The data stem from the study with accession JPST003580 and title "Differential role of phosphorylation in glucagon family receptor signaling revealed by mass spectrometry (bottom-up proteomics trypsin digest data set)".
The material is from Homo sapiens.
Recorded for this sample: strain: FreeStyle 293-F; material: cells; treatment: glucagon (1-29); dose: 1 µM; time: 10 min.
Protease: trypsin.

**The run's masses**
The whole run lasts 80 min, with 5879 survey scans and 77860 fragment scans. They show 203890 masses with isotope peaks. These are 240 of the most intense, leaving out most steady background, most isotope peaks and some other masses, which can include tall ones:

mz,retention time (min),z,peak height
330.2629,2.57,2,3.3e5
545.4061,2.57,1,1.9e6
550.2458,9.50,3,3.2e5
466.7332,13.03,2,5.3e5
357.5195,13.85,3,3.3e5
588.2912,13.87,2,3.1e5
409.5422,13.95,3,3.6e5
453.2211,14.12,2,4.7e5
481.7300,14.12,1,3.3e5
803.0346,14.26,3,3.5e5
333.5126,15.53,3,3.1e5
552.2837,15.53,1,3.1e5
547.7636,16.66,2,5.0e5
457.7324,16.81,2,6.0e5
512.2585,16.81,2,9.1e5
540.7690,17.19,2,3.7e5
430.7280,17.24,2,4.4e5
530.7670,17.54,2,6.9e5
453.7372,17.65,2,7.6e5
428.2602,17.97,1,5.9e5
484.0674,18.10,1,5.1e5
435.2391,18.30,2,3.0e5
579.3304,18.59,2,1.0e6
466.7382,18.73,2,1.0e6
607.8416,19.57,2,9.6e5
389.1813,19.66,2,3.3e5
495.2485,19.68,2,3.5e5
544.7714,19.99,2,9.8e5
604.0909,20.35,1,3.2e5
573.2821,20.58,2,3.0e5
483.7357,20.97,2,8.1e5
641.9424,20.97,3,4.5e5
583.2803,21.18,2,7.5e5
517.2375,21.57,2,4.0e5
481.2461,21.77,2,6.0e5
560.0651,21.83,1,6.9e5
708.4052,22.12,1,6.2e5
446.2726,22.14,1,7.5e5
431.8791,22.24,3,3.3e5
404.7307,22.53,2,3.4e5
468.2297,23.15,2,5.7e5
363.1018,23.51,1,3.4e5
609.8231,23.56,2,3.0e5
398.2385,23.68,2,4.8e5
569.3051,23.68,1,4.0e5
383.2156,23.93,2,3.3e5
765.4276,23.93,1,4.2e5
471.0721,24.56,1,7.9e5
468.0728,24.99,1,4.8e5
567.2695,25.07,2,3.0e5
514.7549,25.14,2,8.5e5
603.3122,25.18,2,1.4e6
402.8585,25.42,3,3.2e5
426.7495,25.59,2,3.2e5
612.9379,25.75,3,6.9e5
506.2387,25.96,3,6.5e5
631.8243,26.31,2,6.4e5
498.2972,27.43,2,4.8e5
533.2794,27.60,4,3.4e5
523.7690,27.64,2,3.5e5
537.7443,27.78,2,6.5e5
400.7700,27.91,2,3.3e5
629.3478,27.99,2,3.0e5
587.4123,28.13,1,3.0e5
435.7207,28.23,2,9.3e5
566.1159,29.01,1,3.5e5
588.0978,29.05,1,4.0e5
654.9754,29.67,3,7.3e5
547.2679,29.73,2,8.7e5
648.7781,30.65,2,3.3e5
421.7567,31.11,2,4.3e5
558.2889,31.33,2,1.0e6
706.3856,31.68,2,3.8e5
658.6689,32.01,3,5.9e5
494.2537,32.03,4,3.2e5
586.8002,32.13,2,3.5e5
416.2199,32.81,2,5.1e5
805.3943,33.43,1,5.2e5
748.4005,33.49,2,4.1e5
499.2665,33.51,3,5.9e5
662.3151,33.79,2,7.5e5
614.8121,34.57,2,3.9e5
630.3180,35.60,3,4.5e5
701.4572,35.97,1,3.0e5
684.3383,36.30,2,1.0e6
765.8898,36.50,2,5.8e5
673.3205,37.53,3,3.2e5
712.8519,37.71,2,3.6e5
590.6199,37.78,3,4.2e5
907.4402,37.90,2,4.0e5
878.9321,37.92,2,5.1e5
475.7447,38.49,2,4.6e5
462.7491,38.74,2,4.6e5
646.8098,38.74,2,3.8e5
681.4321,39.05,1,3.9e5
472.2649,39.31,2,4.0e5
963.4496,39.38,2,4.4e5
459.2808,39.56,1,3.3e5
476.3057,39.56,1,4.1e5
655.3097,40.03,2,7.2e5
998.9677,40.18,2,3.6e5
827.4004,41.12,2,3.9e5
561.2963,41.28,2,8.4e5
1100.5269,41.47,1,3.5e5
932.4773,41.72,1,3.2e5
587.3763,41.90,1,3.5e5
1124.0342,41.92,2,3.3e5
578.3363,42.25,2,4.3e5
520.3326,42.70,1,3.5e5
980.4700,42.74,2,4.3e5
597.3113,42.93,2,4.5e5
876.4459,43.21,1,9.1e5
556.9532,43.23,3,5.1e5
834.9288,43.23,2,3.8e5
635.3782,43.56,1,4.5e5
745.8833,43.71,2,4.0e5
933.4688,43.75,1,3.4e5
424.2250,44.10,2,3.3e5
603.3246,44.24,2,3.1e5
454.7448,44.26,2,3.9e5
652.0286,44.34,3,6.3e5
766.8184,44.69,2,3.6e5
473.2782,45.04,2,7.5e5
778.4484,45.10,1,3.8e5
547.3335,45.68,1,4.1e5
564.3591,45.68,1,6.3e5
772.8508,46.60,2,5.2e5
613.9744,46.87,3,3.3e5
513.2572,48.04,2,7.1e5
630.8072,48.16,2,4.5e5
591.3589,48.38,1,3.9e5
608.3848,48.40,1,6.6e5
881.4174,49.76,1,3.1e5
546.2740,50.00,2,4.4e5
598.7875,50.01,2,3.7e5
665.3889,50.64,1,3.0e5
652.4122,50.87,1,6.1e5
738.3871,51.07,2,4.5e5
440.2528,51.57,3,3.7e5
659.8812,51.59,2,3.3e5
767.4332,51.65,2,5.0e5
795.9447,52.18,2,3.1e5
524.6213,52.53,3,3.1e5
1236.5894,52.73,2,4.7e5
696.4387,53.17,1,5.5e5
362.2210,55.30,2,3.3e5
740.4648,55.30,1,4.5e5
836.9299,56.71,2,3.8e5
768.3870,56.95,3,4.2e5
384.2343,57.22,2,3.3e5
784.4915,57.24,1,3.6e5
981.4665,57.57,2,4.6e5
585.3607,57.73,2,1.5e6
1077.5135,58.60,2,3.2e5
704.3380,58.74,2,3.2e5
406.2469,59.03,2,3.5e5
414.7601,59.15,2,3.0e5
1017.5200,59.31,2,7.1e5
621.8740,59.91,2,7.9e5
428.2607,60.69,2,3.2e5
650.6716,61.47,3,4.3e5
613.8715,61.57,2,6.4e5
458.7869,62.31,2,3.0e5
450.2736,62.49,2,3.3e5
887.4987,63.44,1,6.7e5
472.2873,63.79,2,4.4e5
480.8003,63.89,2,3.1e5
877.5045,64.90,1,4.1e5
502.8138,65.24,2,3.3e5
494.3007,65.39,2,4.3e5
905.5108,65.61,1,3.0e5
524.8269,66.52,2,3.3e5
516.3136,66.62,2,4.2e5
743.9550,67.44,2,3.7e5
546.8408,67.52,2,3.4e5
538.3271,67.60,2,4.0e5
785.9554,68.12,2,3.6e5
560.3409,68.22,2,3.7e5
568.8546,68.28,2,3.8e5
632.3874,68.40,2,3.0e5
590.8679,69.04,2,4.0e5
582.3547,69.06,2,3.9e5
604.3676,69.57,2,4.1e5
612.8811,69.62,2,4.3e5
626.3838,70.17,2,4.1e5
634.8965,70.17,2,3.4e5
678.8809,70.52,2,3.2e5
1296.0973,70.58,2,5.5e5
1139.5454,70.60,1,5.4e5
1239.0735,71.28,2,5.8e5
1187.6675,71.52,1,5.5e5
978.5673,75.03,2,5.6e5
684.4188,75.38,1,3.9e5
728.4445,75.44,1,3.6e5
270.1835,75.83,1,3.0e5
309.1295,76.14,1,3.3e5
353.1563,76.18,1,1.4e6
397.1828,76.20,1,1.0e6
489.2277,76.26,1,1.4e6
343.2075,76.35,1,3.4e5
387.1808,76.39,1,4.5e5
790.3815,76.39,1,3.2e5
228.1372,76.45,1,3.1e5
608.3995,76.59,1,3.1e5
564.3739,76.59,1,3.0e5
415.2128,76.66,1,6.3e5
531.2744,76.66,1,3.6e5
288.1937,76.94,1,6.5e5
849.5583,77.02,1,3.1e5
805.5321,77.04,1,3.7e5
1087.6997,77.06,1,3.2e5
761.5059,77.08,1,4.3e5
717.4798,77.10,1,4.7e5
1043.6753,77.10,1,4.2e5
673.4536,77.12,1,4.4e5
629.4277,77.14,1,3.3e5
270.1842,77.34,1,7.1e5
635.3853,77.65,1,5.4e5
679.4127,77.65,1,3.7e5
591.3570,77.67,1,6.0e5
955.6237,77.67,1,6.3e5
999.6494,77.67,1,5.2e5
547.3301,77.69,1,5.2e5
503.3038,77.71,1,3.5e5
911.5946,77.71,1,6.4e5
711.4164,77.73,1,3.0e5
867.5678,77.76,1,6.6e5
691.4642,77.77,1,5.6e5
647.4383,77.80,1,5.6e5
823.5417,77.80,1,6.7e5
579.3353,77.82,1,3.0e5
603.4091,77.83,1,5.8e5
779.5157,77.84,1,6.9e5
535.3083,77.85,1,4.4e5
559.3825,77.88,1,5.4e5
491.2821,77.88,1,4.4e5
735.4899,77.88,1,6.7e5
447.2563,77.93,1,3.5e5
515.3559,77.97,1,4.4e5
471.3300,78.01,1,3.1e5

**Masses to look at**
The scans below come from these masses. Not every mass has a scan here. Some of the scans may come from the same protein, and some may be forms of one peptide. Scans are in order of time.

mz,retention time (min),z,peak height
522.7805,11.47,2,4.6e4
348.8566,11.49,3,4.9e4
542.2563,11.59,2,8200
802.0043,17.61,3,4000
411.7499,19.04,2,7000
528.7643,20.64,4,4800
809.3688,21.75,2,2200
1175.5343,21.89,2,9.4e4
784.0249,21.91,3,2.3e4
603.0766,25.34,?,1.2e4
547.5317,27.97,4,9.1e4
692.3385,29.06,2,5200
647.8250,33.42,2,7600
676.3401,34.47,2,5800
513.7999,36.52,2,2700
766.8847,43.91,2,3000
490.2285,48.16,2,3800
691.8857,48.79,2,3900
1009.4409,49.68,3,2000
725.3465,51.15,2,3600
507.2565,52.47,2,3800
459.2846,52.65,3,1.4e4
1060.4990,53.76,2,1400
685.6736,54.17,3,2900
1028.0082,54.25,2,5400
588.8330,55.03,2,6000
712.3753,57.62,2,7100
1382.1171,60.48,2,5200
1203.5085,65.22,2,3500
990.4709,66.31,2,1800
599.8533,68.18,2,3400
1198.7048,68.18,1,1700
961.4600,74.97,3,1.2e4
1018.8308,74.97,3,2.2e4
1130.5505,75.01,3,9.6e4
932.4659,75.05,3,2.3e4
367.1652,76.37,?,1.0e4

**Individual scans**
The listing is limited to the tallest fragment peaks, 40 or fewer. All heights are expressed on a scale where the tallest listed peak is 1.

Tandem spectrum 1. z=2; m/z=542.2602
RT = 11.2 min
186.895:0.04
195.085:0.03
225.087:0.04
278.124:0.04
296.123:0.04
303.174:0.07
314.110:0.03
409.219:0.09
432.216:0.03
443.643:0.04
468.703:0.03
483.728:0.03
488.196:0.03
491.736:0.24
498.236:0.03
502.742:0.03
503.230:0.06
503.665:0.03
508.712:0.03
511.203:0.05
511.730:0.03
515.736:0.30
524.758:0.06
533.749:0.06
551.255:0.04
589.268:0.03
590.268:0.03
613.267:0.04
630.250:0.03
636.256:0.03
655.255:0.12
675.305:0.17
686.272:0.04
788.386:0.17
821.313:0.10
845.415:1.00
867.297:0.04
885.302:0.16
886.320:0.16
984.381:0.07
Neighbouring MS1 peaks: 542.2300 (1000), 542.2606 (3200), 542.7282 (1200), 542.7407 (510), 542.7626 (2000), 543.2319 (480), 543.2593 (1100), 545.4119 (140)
Best hit: THGLNEEQR - 99%
From: Importin-7 (IPO7, O95373)
Matched peaks:
- 303.17: y2
- 432.22: y3
- 675.31: y5
- 788.39: y6
- 845.42: y7
- 491.74: y8^2+
- 409.22: b4
- 278.12: b3-18
- 533.75: precursor-17^2+
- 195.09: int(HG)

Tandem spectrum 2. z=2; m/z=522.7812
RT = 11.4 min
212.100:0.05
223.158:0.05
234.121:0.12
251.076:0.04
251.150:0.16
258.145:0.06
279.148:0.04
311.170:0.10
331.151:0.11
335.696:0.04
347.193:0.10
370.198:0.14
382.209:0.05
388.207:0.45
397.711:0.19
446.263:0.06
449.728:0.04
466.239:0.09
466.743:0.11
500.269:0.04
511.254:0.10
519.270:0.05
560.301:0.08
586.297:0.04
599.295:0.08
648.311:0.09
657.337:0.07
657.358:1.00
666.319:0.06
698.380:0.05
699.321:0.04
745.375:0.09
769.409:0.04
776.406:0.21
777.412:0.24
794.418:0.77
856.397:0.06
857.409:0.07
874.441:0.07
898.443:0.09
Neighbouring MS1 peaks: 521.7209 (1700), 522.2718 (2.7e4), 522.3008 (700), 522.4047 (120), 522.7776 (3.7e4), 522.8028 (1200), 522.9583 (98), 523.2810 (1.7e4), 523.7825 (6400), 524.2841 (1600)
Best hit: IHHPNVAEK - 99%
From: Protease 1 (P15636, Achromobacter lyticus), a common contaminant
Matched peaks:
- 347.19: y3
- 446.26: y4
- 560.30: y5
- 657.36: y6
- 794.42: y7
- 397.71: y7^2+
- 466.24: y8^2+
- 251.15: b2
- 388.21: b3
- 599.30: b5
- 698.38: b6
- 769.41: b7
- 898.44: b8
- 449.73: b8^2+
- 258.15: y2-18
- 776.41: y7-18
- 370.20: b3-18
- 223.16: a2
- 311.17: int(PNV)
- 382.21: int(PNVA)

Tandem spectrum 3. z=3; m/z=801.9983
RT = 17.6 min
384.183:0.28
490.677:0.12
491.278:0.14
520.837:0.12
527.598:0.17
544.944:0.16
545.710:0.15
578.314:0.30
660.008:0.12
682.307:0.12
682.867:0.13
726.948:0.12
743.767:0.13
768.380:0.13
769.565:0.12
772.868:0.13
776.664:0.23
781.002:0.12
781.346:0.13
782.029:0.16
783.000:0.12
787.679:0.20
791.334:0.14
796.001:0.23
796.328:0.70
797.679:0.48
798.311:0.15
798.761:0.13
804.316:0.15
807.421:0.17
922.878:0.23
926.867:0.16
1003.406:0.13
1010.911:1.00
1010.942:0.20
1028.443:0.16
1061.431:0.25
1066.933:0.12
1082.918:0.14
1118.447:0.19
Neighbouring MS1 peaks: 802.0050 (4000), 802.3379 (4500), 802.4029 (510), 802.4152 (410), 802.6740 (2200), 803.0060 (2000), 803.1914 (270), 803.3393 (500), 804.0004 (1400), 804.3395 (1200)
Best hit: APNTPASGANGDGSM[Oxidation]SQTQSGSTVK with a calcium ion in place of two protons (+37.947 Da) (unlocalised) - 40%
From: Protease 1 (P15636, Achromobacter lyticus), a common contaminant, if the peptide is right
Matched peaks:
- 491.28: y5
- 578.31: y6
- 807.42: y8
- 926.87: y19^2+
- 1010.91: y21^2+
- 1061.43: y22^2+
- 1118.45: y23^2+
- 384.18: b4
- 796.00: precursor-18^3+
- 796.33: precursor-17^3+

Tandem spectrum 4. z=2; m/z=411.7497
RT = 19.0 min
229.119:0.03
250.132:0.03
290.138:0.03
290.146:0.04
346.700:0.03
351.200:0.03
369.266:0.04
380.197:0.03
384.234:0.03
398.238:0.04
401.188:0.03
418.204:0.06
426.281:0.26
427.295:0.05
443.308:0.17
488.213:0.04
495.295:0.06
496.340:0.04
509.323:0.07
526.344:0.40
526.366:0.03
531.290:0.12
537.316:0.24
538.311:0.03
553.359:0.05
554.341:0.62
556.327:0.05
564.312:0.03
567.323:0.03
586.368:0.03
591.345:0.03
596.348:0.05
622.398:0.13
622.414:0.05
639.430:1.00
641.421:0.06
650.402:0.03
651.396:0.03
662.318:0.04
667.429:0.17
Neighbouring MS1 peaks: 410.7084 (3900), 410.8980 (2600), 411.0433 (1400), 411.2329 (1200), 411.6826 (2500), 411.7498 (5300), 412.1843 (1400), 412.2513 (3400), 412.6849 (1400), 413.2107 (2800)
Best hit: RVLGQLH - 98%
From: Protease 1 (P15636, Achromobacter lyticus), a common contaminant
Matched peaks:
- 567.32: y5
- 369.27: b3
- 426.28: b4
- 554.34: b5
- 667.43: b6
- 380.20: y3-17
- 537.32: b5-17
- 650.40: b6-17
- 526.34: a5
- 639.43: a6
- 398.24: int(VLGQ)

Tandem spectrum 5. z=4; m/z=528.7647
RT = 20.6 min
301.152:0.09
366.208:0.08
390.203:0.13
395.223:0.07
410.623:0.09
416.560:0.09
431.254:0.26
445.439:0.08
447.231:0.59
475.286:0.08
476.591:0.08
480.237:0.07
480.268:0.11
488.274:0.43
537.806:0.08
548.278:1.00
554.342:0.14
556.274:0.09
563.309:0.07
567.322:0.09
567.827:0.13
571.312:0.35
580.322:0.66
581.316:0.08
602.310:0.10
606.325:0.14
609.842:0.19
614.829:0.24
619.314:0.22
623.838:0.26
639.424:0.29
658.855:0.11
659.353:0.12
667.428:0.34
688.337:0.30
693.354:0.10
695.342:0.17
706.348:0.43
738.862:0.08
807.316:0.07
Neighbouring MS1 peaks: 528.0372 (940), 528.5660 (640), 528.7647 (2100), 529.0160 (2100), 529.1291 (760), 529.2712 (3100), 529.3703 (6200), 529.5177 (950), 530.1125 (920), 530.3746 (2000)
Best hit: RVLGQLH[Carbamidomethyl]GGPSSC[Carbamidomethyl]SATGTNR - 70%
From: Protease 1 (P15636, Achromobacter lyticus), a common contaminant, if the peptide is right
Matched peaks:
- 390.20: y3
- 447.23: y4
- 548.28: y5
- 619.31: y6
- 706.35: y7
- 554.34: b5
- 667.43: b6
- 431.25: b7^2+
- 488.27: b9^2+
- 580.32: b11^2+
- 623.84: b12^2+
- 301.15: y6-18^2+
- 688.34: y7-18
- 571.31: b11-18^2+
- 614.83: b12-18^2+
- 695.34: b13-17^2+
- 738.86: b14-17^2+

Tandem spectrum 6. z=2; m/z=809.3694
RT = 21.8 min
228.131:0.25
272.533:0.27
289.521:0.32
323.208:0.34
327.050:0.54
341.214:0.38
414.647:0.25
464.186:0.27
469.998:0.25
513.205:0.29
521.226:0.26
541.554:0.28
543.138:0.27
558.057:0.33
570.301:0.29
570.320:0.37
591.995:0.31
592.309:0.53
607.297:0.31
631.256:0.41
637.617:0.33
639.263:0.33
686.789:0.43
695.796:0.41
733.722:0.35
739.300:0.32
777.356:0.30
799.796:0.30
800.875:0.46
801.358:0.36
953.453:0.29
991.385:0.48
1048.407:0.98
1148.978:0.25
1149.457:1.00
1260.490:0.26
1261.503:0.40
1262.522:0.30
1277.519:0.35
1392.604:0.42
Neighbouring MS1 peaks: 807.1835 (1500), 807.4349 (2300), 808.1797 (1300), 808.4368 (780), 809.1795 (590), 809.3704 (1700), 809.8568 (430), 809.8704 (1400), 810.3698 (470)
Best hit: QVIQTGPDEEGSDDK - 90%
From: Importin-7 (IPO7, O95373)
Matched peaks:
- 521.23: y5
- 991.39: y9
- 1048.41: y10
- 1149.46: y11
- 1277.52: y12
- 639.26: y12^2+
- 695.80: y13^2+
- 228.13: b2
- 341.21: b3
- 570.32: b5
- 1260.49: y12-17
- 686.79: y13-18^2+
- 323.21: b3-18

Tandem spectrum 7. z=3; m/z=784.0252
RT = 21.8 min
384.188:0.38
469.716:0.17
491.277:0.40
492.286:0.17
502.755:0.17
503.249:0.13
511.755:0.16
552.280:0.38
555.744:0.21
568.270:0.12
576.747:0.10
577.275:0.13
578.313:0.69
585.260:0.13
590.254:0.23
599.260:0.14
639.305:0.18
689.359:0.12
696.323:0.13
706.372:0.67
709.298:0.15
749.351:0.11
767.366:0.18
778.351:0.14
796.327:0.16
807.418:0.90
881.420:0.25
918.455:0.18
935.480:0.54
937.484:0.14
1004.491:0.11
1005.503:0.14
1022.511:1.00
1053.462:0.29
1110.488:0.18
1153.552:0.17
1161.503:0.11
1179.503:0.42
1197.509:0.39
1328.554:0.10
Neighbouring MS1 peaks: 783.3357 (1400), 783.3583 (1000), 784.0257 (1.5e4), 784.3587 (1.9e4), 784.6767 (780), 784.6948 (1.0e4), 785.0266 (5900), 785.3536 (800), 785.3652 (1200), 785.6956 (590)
Best hit: APNTPASGANGDGSMSQTQSGSTVK - 98%
From: Protease 1 (P15636, Achromobacter lyticus), a common contaminant
Matched peaks:
- 491.28: y5
- 578.31: y6
- 706.37: y7
- 807.42: y8
- 935.48: y9
- 1022.51: y10
- 511.76: y10^2+
- 1153.55: y11
- 577.28: y11^2+
- 384.19: b4
- 552.28: b6
- 639.31: b7
- 696.32: b8
- 767.37: b9
- 881.42: b10
- 1053.46: b12
- 1110.49: b13
- 1197.51: b14
- 1328.55: b15
- 918.46: y9-17
- 1004.49: y10-18
- 502.76: y10-18^2+
- 503.25: y10-17^2+
- 568.27: y11-18^2+
- 749.35: b9-18
- 1179.50: b14-18
- 778.35: precursor-17^3+
- 1005.50: y10-18 13C

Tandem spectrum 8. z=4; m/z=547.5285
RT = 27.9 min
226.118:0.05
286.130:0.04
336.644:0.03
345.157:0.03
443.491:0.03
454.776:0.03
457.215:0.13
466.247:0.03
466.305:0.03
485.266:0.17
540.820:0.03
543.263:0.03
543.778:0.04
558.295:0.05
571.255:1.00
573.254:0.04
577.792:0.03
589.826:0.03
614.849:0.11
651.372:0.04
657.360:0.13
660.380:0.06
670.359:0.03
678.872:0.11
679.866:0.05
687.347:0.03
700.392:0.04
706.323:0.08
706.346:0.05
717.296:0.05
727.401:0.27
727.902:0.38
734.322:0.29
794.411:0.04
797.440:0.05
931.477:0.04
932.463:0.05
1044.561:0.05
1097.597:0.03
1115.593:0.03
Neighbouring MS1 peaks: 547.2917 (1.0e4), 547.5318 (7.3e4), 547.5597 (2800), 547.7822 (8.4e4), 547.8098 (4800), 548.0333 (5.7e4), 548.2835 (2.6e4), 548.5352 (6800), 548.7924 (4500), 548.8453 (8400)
Compared with scan 2, the neutral mass is about 1142.54 Da heavier. Recurring here: scan 2's y6, y7 and y8^2+.
Best hit: [Carbamidomethyl]-RDQNYPGAIAIHHPNVAEK - 70%
From: Protease 1 (P15636, Achromobacter lyticus), a common contaminant, if the peptide is right
Matched peaks:
- 657.36: y6
- 794.41: y7
- 931.48: y8
- 466.25: y8^2+
- 1044.56: y9
- 1115.59: y10
- 558.30: y10^2+
- 614.85: y11^2+
- 678.87: y13^2+
- 727.40: y14^2+
- 485.27: y14^3+
- 457.22: b3
- 571.26: b4
- 286.13: b4^2+
- 734.32: b5
- 1097.60: y10-18
- 670.36: y13-17^2+
- 717.30: b5-17
- 543.26: a4
- 706.32: a5
- 226.12: int(PGA)
- 727.90: y14^2+ 13C

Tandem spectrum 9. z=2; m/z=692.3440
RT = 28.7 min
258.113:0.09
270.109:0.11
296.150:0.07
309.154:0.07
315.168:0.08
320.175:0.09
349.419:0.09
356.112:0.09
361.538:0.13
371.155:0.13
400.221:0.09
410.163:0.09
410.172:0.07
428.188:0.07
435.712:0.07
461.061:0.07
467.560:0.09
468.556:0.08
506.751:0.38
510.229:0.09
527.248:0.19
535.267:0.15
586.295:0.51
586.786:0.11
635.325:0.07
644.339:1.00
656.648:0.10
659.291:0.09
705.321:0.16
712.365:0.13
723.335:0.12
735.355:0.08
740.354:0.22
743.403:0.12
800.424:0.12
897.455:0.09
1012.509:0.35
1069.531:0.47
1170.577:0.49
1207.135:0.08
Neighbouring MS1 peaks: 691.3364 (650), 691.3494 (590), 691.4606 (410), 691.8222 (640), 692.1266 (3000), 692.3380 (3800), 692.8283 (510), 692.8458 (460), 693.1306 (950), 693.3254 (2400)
Best hit: NVTGPDGVPVEGSR - 99%
From: Y-box-binding protein 3 (YBX3, P16989)
Matched peaks:
- 644.34: y6
- 743.40: y7
- 800.42: y8
- 1012.51: y10
- 506.75: y10^2+
- 1069.53: y11
- 535.27: y11^2+
- 1170.58: y12
- 635.33: y13^2+
- 315.17: b3
- 740.35: b8
- 897.46: y9-18
- 723.34: b8-17
- 712.37: a8
- 270.11: int(GPD)
- 371.16: int(TGPD)

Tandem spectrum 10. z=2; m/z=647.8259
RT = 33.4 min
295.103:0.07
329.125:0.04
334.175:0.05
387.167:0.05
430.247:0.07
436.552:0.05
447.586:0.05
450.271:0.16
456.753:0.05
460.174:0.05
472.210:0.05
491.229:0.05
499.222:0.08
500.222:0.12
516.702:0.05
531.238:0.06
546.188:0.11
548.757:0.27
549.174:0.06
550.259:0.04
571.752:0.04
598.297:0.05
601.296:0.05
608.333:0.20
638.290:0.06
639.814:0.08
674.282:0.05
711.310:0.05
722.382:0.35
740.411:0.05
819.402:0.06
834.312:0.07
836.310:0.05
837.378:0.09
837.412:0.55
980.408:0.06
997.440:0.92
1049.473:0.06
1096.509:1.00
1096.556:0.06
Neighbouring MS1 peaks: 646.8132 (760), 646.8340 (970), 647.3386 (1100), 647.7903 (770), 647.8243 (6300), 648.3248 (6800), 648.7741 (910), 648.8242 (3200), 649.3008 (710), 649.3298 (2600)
Best hit: VVVC[Carbamidomethyl]DNGTGFVK - 99%
From: Actin-related protein 2 (ACTR2, P61160)
Matched peaks:
- 450.27: y4
- 608.33: y6
- 722.38: y7
- 837.41: y8
- 997.44: y9
- 499.22: y9^2+
- 1096.51: y10
- 548.76: y10^2+
- 598.30: y11^2+
- 1049.47: b10
- 819.40: y8-18
- 980.41: y9-17

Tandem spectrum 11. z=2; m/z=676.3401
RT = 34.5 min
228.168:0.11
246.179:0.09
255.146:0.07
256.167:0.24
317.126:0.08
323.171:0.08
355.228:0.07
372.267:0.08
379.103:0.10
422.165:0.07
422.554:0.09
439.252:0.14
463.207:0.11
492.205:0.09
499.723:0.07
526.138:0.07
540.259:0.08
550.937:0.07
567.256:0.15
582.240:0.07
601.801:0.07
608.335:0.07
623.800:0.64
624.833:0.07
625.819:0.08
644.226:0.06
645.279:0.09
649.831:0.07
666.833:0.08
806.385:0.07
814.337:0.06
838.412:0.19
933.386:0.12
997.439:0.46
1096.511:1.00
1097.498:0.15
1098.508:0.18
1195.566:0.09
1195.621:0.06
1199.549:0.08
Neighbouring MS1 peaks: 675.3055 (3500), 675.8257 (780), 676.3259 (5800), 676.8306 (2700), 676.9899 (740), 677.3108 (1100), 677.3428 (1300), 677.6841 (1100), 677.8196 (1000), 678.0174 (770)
Best hit: [Carbamidomethyl]-VVVC[Carbamidomethyl]DNGTGFVK - 35%
From: Actin-related protein 2 (ACTR2, P61160), if the peptide is right
Matched peaks:
- 246.18: y2
- 608.34: y6
- 997.44: y9
- 1096.51: y10
- 1195.57: y11
- 256.17: b2
- 355.23: b3
- 228.17: a2

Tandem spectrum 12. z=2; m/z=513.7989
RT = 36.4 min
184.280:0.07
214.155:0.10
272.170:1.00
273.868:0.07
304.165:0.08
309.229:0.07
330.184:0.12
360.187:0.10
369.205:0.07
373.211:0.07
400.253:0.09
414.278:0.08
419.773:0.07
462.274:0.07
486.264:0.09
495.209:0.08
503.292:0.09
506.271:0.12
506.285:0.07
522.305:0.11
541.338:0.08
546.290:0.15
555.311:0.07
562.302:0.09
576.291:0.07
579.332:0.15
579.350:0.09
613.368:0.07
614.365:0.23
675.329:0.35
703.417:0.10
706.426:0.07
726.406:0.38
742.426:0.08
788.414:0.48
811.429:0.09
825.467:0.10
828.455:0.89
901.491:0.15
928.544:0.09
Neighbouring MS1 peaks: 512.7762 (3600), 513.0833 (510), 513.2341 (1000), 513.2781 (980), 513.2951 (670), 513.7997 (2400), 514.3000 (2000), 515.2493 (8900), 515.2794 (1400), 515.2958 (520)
Best hit: VVSQLLDPR - 45%
From: Importin-9 (IPO9, Q96P70), if the peptide is right
Matched peaks:
- 272.17: y2
- 613.37: y5
- 828.46: y7
- 811.43: y7-17

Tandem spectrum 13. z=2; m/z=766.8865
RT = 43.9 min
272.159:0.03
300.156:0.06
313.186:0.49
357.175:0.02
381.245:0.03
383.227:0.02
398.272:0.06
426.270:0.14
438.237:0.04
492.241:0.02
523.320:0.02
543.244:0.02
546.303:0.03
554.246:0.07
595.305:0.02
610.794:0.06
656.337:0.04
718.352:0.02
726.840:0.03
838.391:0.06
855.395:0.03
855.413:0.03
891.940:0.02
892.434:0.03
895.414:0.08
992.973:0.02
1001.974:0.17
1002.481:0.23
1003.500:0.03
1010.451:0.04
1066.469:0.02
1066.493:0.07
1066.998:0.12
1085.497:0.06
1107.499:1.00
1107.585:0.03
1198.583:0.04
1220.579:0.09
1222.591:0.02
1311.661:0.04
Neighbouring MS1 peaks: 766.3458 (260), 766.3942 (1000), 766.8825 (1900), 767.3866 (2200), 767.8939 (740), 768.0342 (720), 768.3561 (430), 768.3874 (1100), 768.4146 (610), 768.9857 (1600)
Best hit: ALQIPDGPTSDSGFK - 90%
From: Importin-9 (IPO9, Q96P70)
Matched peaks:
- 438.24: y4
- 838.39: y8
- 895.41: y9
- 1010.45: y10
- 1107.50: y11
- 554.25: y11^2+
- 1220.58: y12
- 610.79: y12^2+
- 313.19: b3
- 426.27: b4
- 523.32: b5

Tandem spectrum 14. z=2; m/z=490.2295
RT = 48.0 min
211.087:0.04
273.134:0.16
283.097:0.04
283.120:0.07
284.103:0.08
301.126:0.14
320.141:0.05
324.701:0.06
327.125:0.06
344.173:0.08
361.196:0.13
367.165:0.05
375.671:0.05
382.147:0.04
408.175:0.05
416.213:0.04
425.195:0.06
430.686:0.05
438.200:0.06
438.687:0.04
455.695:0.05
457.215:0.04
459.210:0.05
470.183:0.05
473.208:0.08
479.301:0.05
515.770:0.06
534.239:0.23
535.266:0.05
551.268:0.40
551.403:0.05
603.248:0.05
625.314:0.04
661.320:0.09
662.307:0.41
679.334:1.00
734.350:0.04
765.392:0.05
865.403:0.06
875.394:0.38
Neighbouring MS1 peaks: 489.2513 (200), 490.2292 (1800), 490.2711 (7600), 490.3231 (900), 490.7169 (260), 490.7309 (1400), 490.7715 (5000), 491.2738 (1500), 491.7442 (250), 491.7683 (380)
Best hit: no reliable match

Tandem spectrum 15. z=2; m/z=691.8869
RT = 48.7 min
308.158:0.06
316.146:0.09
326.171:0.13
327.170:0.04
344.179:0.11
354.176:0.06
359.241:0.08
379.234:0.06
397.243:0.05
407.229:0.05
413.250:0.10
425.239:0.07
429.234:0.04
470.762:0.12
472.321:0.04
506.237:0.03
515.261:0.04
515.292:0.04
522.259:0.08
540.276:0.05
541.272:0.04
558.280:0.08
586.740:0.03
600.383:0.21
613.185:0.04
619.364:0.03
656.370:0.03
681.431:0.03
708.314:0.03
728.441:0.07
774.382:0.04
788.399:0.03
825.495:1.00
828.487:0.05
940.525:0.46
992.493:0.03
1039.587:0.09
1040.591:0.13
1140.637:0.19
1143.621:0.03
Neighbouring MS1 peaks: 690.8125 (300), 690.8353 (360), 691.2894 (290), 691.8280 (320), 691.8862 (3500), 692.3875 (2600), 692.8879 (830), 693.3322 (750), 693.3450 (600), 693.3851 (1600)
Best hit: ELTVDPQGALAIR - 99%
From: Importin-9 (IPO9, Q96P70)
Matched peaks:
- 359.24: y3
- 472.32: y4
- 600.38: y6
- 728.44: y7
- 825.50: y8
- 413.25: y8^2+
- 940.53: y9
- 470.76: y9^2+
- 1039.59: y10
- 1140.64: y11
- 344.18: b3
- 558.28: b5
- 326.17: b3-18
- 425.24: b4-18
- 540.28: b5-18
- 354.18: int(PQGA)
- 429.23: int(LTVD)

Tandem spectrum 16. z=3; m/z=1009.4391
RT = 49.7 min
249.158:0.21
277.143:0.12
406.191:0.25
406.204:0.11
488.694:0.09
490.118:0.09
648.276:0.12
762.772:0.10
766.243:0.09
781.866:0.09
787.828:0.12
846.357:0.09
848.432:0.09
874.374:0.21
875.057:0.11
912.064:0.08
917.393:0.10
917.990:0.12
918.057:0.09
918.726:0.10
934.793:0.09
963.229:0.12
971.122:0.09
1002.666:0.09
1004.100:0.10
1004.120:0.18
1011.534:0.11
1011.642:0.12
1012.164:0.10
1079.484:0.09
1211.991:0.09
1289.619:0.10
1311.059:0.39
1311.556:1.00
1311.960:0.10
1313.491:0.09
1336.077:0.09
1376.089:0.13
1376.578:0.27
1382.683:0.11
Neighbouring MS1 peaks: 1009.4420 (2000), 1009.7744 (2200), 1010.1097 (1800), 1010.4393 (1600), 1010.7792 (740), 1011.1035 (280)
Best hit: IYEPTEEEC[Carbamidomethyl]EWKPDEEDEISEELK - 30%
From: Nucleosome assembly protein 1-like 1 (NAP1L1, P55209), if the peptide is right
Matched peaks:
- 1211.99: y19^2+
- 1311.06: y21^2+
- 874.37: y21^3+
- 917.39: y22^3+
- 406.19: b3
- 846.36: b13^2+
- 249.16: a2
- 1311.56: y21^2+ 13C

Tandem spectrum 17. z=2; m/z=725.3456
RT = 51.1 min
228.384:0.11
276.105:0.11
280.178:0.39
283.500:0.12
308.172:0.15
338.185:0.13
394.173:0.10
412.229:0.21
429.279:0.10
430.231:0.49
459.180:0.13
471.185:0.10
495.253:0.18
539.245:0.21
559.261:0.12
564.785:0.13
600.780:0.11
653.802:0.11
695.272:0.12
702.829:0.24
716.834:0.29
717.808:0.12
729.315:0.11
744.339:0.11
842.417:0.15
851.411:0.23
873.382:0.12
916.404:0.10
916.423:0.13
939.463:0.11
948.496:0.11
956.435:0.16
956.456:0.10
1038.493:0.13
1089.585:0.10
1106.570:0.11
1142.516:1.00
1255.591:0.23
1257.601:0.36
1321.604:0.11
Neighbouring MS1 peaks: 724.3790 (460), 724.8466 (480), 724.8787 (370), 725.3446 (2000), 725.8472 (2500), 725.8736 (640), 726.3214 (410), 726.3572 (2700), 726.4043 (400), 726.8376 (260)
Best hit: [Carbamidomethyl]-HLWDYTFGPEK - 50% or H[Carbamidomethyl]LWDYTFGPEK - 40%
Localization is not certain.
From: Actin-related protein 2 (ACTR2, P61160)
Matched peaks for the leading candidate:
- 430.23: y4
- 956.44: y8
- 1142.52: y9
- 1255.59: y10
- 308.17: b2
- 873.38: b6
- 539.25: b8^2+
- 280.18: a2
- 716.83: precursor-17^2+

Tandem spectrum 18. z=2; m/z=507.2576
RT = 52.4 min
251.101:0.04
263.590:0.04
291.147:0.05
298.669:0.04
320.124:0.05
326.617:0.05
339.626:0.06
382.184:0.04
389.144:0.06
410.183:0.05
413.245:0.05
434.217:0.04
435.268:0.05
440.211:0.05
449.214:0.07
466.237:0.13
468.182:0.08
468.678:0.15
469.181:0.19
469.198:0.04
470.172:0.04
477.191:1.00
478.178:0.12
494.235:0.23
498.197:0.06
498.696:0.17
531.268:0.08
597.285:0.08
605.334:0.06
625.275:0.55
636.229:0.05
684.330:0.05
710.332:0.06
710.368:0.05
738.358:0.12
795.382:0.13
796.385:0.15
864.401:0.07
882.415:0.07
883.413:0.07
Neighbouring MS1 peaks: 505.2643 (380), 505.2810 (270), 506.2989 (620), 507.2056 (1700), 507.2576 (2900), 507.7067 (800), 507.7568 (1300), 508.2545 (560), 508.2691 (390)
Best hit: DGALHMIGSL - 99%
From: Importin-7 (IPO7, O95373)
Matched peaks:
- 494.24: b5
- 625.28: b6
- 738.36: b7
- 795.38: b8
- 882.42: b9
- 864.40: b9-18
- 466.24: a5
- 710.37: a7
- 883.41: b9 13C

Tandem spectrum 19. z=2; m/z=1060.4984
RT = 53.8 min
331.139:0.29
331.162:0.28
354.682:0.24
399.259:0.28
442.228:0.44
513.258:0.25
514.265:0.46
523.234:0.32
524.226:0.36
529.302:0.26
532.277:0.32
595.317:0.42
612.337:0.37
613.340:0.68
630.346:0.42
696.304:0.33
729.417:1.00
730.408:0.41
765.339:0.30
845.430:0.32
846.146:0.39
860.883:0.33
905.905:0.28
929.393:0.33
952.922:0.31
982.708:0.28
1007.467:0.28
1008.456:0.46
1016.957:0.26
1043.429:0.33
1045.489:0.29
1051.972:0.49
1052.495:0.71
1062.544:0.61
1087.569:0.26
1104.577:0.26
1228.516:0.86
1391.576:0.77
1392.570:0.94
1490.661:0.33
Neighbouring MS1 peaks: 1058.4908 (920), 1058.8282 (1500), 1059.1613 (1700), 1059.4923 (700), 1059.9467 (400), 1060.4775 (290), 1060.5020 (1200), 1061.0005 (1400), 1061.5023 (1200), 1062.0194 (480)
Best hit: STAASIVVYWNYQNSTC[Carbamidomethyl]R - 90%
From: Protease 1 (P15636, Achromobacter lyticus), a common contaminant
Matched peaks:
- 523.23: y4
- 765.34: y6
- 1228.52: y9
- 1391.58: y10
- 696.30: y10^2+
- 1490.66: y11
- 331.16: b4
- 630.35: b7
- 729.42: b8
- 1008.46: y17-17^2+
- 513.26: b6-18
- 612.34: b7-18
- 1051.97: precursor-17^2+
- 399.26: int(SIVV)
- 1392.57: y10 13C

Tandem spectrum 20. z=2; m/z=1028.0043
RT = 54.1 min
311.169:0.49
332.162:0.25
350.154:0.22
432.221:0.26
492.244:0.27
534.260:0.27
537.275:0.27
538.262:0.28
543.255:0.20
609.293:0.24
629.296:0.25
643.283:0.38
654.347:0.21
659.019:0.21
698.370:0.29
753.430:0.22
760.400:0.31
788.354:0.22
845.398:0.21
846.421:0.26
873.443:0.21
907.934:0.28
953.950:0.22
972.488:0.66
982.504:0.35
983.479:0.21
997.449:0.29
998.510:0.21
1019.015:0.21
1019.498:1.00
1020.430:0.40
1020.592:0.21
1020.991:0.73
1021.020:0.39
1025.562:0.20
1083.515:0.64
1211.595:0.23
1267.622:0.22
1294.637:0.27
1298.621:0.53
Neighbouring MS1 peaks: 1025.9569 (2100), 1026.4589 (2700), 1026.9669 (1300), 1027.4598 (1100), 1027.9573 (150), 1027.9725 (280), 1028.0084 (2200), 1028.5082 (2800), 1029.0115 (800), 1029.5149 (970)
Best hit: NPVWYQALTHGLNEEQR - 90%
From: Importin-7 (IPO7, O95373)
Matched peaks:
- 432.22: y3
- 845.40: y7
- 1083.52: y9
- 311.17: b3
- 972.49: b8
- 1267.62: b11
- 543.26: y4-18
- 643.28: b5-17
- 1019.02: precursor-18^2+
- 1019.50: precursor-17^2+

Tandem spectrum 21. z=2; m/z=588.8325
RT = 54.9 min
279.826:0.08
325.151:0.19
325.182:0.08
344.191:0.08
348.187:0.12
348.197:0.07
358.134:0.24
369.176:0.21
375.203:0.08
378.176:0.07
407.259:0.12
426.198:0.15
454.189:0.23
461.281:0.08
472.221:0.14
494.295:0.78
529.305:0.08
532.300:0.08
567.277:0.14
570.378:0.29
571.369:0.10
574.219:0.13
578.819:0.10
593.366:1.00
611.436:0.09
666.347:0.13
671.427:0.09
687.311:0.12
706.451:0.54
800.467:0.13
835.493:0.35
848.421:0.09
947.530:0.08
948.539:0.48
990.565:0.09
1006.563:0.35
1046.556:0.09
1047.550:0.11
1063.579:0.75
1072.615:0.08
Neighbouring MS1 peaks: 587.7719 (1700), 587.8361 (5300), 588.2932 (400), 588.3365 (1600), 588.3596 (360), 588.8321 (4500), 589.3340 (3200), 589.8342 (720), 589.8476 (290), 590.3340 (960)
Best hit: LGGNEIVSFLK - 99%
From: Dolichol-phosphate mannosyltransferase subunit 1 (DPM1, O60762)
Matched peaks:
- 407.26: y3
- 494.30: y4
- 593.37: y5
- 706.45: y6
- 835.49: y7
- 1006.56: y9
- 1063.58: y10
- 532.30: y10^2+
- 1046.56: y10-17
- 325.15: b4-17
- 454.19: b5-17
- 567.28: b6-17
- 666.35: b7-17
- 358.13: int(GGNE)
- 1047.55: y10-17 13C

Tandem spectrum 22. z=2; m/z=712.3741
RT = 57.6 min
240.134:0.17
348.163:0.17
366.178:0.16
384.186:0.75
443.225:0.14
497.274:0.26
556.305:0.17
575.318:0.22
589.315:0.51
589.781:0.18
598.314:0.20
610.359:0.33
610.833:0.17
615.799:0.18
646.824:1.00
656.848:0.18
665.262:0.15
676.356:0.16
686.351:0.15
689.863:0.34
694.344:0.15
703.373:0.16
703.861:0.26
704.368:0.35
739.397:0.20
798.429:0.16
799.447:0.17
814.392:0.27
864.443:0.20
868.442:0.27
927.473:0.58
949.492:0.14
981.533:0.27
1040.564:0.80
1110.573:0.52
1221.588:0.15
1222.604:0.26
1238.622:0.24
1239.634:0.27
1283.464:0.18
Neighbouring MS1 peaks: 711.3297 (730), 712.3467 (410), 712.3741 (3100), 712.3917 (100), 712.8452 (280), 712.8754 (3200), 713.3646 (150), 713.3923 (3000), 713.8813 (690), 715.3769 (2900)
Best hit: RTHAAYNLLFFA - 30%
From: BOS complex subunit NCLN (NCLN, Q969V3), if the peptide is right
Matched peaks:
- 384.19: y3
- 497.27: y4
- 610.36: y5
- 814.39: b7
- 927.47: b8
- 1040.56: b9
- 366.18: y3-18
- 703.37: precursor-18^2+
- 703.86: precursor-17^2+
- 704.37: precursor-17^2+ 13C

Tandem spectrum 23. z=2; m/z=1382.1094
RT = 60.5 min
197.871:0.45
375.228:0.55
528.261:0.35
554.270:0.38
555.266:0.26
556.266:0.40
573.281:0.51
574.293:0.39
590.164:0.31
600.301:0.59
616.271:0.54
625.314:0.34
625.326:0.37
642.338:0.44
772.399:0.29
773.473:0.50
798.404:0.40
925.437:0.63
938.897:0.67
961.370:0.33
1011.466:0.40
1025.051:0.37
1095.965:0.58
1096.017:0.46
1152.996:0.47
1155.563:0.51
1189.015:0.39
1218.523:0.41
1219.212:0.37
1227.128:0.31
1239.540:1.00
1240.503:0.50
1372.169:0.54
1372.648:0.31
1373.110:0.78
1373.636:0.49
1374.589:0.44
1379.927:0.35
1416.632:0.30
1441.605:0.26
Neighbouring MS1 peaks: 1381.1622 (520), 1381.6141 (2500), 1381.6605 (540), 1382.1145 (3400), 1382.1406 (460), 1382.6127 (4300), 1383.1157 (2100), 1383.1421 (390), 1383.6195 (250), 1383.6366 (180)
Best hit: VWTANPQQFVEDEDDDTFSYTVR selected as M+1 - 50% or VWTAN[Deamidated]PQQFVEDEDDDTFSYTVR - 5%
From: Importin-9 (IPO9, Q96P70), if the peptide is right
Matched peaks for the leading candidate:
- 375.23: y3
- 625.33: y5
- 772.40: y6
- 1218.52: y10
- 1095.97: y18^2+
- 1153.00: y19^2+
- 925.44: b8
- 554.27: b5-18
- 555.27: b5-17
- 1373.11: precursor-17^2+
- 556.27: b5-17 13C

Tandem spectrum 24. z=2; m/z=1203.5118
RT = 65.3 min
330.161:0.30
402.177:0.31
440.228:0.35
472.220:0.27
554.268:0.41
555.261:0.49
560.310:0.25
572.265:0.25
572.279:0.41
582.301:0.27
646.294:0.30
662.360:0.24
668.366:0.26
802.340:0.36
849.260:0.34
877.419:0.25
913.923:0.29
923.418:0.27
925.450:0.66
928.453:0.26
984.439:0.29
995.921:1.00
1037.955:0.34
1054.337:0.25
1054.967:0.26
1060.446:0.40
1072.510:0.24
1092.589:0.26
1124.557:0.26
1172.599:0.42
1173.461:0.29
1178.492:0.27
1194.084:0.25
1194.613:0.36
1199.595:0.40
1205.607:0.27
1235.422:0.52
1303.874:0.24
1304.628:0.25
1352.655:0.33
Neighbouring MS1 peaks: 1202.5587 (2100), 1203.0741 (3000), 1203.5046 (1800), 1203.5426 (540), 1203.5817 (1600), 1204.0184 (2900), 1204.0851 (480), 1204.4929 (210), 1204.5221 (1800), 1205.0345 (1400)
Best hit: VWTANPQQFVEDEDDDTFSY - 60%
From: Importin-9 (IPO9, Q96P70), if the peptide is right
Matched peaks:
- 1235.42: y10
- 572.28: b5
- 925.45: b8
- 1072.51: b9
- 440.23: b4-18
- 554.27: b5-18
- 555.26: b5-17

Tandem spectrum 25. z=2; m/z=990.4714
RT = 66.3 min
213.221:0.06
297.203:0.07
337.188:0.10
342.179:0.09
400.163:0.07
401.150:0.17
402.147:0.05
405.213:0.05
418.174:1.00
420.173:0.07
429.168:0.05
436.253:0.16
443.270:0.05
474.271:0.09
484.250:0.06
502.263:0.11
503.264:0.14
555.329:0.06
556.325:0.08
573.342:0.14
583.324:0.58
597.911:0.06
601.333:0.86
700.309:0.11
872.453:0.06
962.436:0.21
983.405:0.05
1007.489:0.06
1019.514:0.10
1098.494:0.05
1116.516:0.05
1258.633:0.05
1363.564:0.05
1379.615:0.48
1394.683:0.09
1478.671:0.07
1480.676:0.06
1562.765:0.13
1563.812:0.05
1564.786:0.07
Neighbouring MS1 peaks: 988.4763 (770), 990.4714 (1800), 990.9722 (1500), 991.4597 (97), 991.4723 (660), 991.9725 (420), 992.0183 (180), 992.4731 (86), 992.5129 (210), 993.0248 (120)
Best hit: FSAPVVPSSFNFGGPAPGMN - 90%
From: Importin-7 (IPO7, O95373)
Matched peaks:
- 418.17: y4
- 700.31: y8
- 1379.62: y14
- 1478.67: y15
- 502.26: b5
- 601.33: b6
- 872.45: b9
- 1019.51: b10
- 1394.68: b14
- 1562.77: b16
- 400.16: y4-18
- 401.15: y4-17
- 484.25: b5-18
- 583.32: b6-18
- 1116.52: b11-17
- 474.27: a5
- 573.34: a6

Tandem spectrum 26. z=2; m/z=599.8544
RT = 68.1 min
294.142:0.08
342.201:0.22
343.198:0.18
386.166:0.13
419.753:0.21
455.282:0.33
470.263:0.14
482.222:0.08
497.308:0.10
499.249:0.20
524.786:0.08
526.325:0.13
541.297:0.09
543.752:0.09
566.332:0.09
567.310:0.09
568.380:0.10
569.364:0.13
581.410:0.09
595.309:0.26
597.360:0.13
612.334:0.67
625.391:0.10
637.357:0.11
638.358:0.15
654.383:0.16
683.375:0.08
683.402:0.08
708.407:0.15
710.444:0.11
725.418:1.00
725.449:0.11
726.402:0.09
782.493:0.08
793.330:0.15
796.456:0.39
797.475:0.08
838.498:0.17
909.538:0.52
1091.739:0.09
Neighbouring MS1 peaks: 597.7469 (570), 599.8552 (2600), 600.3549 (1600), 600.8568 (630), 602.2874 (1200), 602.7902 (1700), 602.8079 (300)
Best hit: IAAQDLLLAVAT - 85%
From: Importin-9 (IPO9, Q96P70)
Matched peaks:
- 499.25: b5
- 612.33: b6
- 725.42: b7
- 838.50: b8
- 909.54: b9
- 343.20: y4-18
- 569.36: y6-18
- 797.48: y8-18
- 482.22: b5-17
- 595.31: b6-17
- 342.20: int(DLL)
- 386.17: int(AAQD)
- 455.28: int(DLLL)
- 470.26: int(QDLL)

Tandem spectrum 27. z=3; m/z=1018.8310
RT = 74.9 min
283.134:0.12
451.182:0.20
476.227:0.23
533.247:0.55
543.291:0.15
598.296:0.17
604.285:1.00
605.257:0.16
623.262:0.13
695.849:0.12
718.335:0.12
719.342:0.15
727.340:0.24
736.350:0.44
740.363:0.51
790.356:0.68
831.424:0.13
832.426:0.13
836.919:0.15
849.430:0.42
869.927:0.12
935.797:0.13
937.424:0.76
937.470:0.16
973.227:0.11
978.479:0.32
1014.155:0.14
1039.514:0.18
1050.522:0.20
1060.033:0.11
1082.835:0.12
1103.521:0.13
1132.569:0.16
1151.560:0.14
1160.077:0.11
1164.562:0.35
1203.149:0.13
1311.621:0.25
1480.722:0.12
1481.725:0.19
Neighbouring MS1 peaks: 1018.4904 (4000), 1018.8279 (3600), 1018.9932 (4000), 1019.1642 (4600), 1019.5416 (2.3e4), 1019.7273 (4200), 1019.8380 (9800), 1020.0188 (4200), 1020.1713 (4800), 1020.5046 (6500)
Best hit: ATSDFTLLELNNAANPAFNLFWAGWDR - 99%
From: Protease 1 (P15636, Achromobacter lyticus), a common contaminant
Matched peaks:
- 476.23: y3
- 533.25: y4
- 604.29: y5
- 790.36: y6
- 937.42: y7
- 1050.52: y8
- 1164.56: y9
- 1311.62: y10
- 740.36: y12^2+
- 1103.52: y19^2+
- 1160.08: y20^2+
- 623.26: b6
- 736.35: b7
- 849.43: b8
- 978.48: b9
- 1151.56: y20-17^2+
- 605.26: b6-18
- 718.34: b7-18
- 831.42: b8-18
- 451.18: int(TSDF)
- 543.29: int(PAFNL)
- 832.43: b8-18 13C

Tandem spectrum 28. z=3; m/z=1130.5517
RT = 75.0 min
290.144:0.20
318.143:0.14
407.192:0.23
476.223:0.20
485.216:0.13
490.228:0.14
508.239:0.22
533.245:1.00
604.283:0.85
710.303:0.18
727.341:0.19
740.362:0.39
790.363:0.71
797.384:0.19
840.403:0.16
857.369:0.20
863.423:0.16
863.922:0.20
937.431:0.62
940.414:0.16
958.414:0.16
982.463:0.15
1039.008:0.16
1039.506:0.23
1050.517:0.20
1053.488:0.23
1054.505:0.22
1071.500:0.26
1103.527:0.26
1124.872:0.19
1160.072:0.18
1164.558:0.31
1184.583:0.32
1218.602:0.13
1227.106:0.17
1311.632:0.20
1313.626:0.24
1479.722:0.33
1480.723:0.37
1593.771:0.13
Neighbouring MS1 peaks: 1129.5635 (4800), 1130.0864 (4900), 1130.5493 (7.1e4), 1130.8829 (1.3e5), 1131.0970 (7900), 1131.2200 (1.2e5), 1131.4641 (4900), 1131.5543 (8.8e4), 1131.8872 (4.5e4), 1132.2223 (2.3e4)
Compared with scan 27, this peptide measures about 335.16 Da heavier. Recurring here: that scan's y6, y7, y8, y9, y10, y12^2+, y19^2+ and y20^2+. Shifted by that mass: scan 27's b6 to 958.41 (b9 here), b7 to 1071.50 (b10 here), b8 to 1184.58 (b11 here), b9 to 1313.63 (b12 here).
Best hit: ATYATSDFTLLELNNAANPAFNLFWAGWDR - 99%
From: Protease 1 (P15636, Achromobacter lyticus), a common contaminant
Matched peaks:
- 290.14: y2
- 476.22: y3
- 533.25: y4
- 604.28: y5
- 790.36: y6
- 937.43: y7
- 1050.52: y8
- 1164.56: y9
- 1311.63: y10
- 1479.72: y12
- 740.36: y12^2+
- 1593.77: y13
- 797.38: y13^2+
- 982.46: y17^2+
- 1039.01: y18^2+
- 1103.53: y19^2+
- 1160.07: y20^2+
- 407.19: b4
- 508.24: b5
- 710.30: b7
- 857.37: b8
- 958.41: b9
- 1071.50: b10
- 1184.58: b11
- 1313.63: b12
- 318.14: b3-18
- 490.23: b5-18
- 940.41: b9-18
- 1053.49: b10-18
- 1124.87: precursor-17^3+
- 1039.51: y18^2+ 13C
- 1480.72: y12 13C

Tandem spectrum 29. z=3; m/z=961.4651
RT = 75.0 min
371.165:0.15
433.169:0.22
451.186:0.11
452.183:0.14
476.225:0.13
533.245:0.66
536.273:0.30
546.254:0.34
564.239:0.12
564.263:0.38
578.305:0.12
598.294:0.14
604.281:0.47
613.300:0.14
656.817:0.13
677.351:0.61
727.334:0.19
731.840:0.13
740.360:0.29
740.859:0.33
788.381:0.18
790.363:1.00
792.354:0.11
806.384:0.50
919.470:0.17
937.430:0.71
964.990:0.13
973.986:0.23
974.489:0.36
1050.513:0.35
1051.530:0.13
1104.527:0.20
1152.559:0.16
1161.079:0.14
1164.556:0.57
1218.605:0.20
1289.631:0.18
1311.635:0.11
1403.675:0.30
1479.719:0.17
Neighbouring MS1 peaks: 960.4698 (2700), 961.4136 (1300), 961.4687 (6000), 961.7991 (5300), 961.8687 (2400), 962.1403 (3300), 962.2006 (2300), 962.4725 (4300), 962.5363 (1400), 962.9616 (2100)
Compared with scan 27, this peptide measures about 172.10 Da lighter. The two peak together, so the shorter may have broken off the longer in the ion source. Recurring here: that scan's y4, y5, y6, y7, y8, y9, y10 and y12^2+. Moved by the same mass: that scan's b7 to 564.26 (b5 here), b9 to 806.38 (b7 here).
Best hit: SDFTLLELNNAANPAFNLFWAGWDR - 99%
From: Protease 1 (P15636, Achromobacter lyticus), a common contaminant
Matched peaks:
- 476.23: y3
- 533.25: y4
- 604.28: y5
- 790.36: y6
- 937.43: y7
- 1050.51: y8
- 1164.56: y9
- 1311.64: y10
- 1479.72: y12
- 740.36: y12^2+
- 451.19: b4
- 564.26: b5
- 677.35: b6
- 806.38: b7
- 919.47: b8
- 1218.61: b11
- 1289.63: b12
- 1403.68: b13
- 731.84: y12-17^2+
- 433.17: b4-18
- 546.25: b5-18
- 788.38: b7-18
- 536.27: a5
- 371.17: int(NNAA)
- 740.86: y12^2+ 13C

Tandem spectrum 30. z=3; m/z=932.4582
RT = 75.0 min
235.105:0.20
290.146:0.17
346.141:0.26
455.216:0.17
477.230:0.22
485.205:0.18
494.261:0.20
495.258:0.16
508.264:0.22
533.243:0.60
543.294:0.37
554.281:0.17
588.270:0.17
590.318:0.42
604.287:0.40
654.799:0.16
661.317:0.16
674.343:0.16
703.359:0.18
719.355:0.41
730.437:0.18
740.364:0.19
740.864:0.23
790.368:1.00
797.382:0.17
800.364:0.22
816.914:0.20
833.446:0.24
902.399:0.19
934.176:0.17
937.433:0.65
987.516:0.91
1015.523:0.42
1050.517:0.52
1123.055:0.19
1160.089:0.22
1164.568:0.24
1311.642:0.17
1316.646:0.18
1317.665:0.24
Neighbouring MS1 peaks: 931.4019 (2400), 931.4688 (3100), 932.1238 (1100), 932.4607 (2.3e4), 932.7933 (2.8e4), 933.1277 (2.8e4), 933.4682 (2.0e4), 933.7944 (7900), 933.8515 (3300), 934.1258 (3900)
Relative to scan 29, the neutral mass is about 87.02 Da lighter. Recurring here: that scan's y4, y5, y6, y7, y8, y9, y10 and y12^2+. Shifted by that mass: that scan's b5 to 477.23 (b4 here), b6 to 590.32 (b5 here), b7 to 719.36 (b6 here), b13 to 1316.65 (b12 here).
Best hit: DFTLLELNNAANPAFNLFWAGWDR - 99%
From: Protease 1 (P15636, Achromobacter lyticus), a common contaminant
Matched peaks:
- 290.15: y2
- 533.24: y4
- 604.29: y5
- 790.37: y6
- 937.43: y7
- 1050.52: y8
- 1164.57: y9
- 1311.64: y10
- 740.36: y12^2+
- 797.38: y13^2+
- 1160.09: y20^2+
- 477.23: b4
- 590.32: b5
- 719.36: b6
- 1316.65: b12
- 346.14: b3-18
- 235.11: a2
- 543.29: int(PAFNL)
- 740.86: y12^2+ 13C

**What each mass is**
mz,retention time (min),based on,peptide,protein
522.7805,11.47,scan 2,IHHPNVAEK,"Protease 1 (P15636) of Achromobacter lyticus, a contaminant"
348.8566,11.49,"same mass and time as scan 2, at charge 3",IHHPNVAEK,"Protease 1 (P15636) of Achromobacter lyticus, a contaminant"
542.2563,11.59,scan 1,THGLNEEQR,IPO7
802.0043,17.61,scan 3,"APNTPASGANGDGSM[Oxidation]SQTQSGSTVK and a calcium ion in place of two protons (+37.947 Da), position not fixed by the fragments (only a guess)","Protease 1 (P15636) of Achromobacter lyticus, a contaminant, if the peptide is right"
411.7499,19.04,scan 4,RVLGQLH,"Protease 1 (P15636) of Achromobacter lyticus, a contaminant"
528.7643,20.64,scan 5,RVLGQLH[Carbamidomethyl]GGPSSC[Carbamidomethyl]SATGTNR (uncertain),"Protease 1 (P15636) of Achromobacter lyticus, a contaminant, if the peptide is right"
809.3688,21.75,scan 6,QVIQTGPDEEGSDDK,IPO7
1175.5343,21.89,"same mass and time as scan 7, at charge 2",APNTPASGANGDGSMSQTQSGSTVK,"Protease 1 (P15636) of Achromobacter lyticus, a contaminant"
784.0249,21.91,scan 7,APNTPASGANGDGSMSQTQSGSTVK,"Protease 1 (P15636) of Achromobacter lyticus, a contaminant"
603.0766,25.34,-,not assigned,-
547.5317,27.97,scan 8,[Carbamidomethyl]-RDQNYPGAIAIHHPNVAEK (uncertain),"Protease 1 (P15636) of Achromobacter lyticus, a contaminant, if the peptide is right"
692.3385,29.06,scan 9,NVTGPDGVPVEGSR,YBX3
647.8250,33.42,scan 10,VVVC[Carbamidomethyl]DNGTGFVK,ACTR2
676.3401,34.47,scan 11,[Carbamidomethyl]-VVVC[Carbamidomethyl]DNGTGFVK (only a guess),"ACTR2, if the peptide is right"
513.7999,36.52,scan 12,VVSQLLDPR (only a guess),"IPO9, if the peptide is right"
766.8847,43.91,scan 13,ALQIPDGPTSDSGFK,IPO9
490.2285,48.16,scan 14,not assigned,-
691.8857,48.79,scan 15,ELTVDPQGALAIR,IPO9
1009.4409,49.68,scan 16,IYEPTEEEC[Carbamidomethyl]EWKPDEEDEISEELK (only a guess),"NAP1L1, if the peptide is right"
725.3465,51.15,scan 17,[Carbamidomethyl]-HLWDYTFGPEK (site uncertain),ACTR2
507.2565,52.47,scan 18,DGALHMIGSL,IPO7
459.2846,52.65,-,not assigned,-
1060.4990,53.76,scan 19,STAASIVVYWNYQNSTC[Carbamidomethyl]R,"Protease 1 (P15636) of Achromobacter lyticus, a contaminant"
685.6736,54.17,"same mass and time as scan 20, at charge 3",NPVWYQALTHGLNEEQR,IPO7
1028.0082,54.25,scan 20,NPVWYQALTHGLNEEQR,IPO7
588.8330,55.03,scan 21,LGGNEIVSFLK,DPM1
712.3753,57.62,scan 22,RTHAAYNLLFFA (only a guess),"NCLN, if the peptide is right"
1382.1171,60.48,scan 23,VWTANPQQFVEDEDDDTFSYTVR selected as M+1 (uncertain),"IPO9, if the peptide is right"
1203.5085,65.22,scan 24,VWTANPQQFVEDEDDDTFSY (uncertain),"IPO9, if the peptide is right"
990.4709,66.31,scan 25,FSAPVVPSSFNFGGPAPGMN,IPO7
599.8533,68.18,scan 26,IAAQDLLLAVAT,IPO9
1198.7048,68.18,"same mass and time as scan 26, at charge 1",IAAQDLLLAVAT,IPO9
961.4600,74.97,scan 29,SDFTLLELNNAANPAFNLFWAGWDR,"Protease 1 (P15636) of Achromobacter lyticus, a contaminant"
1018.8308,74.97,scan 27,ATSDFTLLELNNAANPAFNLFWAGWDR,"Protease 1 (P15636) of Achromobacter lyticus, a contaminant"
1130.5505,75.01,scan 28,ATYATSDFTLLELNNAANPAFNLFWAGWDR,"Protease 1 (P15636) of Achromobacter lyticus, a contaminant"
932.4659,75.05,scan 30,DFTLLELNNAANPAFNLFWAGWDR,"Protease 1 (P15636) of Achromobacter lyticus, a contaminant"
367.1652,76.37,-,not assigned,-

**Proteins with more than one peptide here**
- Scans 1, 6, 18, 20 and 25: 5 peptides of Importin-7 (IPO7, O95373). These scans cover residues 430-439, 590-604, 973-989 and 1019-1038 of its 1038 residues.
- Scans 2, 4, 7, 19, 27, 28, 29 and 30: 8 peptides of Protease 1 (P15636, Achromobacter lyticus), a common contaminant. These scans cover residues 269-341, 352-360 and 409-415 of its 653 residues. Scans 3, 5 and 8 may belong here too.
- Scans 10 and 17: 2 peptides of Actin-related protein 2 (ACTR2, P61160). These scans cover residues 8-19 and 87-97 of its 394 residues. Scan 11 may belong here too.
- Scans 13, 15 and 26: 3 peptides of Importin-9 (IPO9, Q96P70). These scans cover residues 62-74, 251-265 and 400-411 of its 1041 residues. Scans 12, 23 and 24 may belong here too.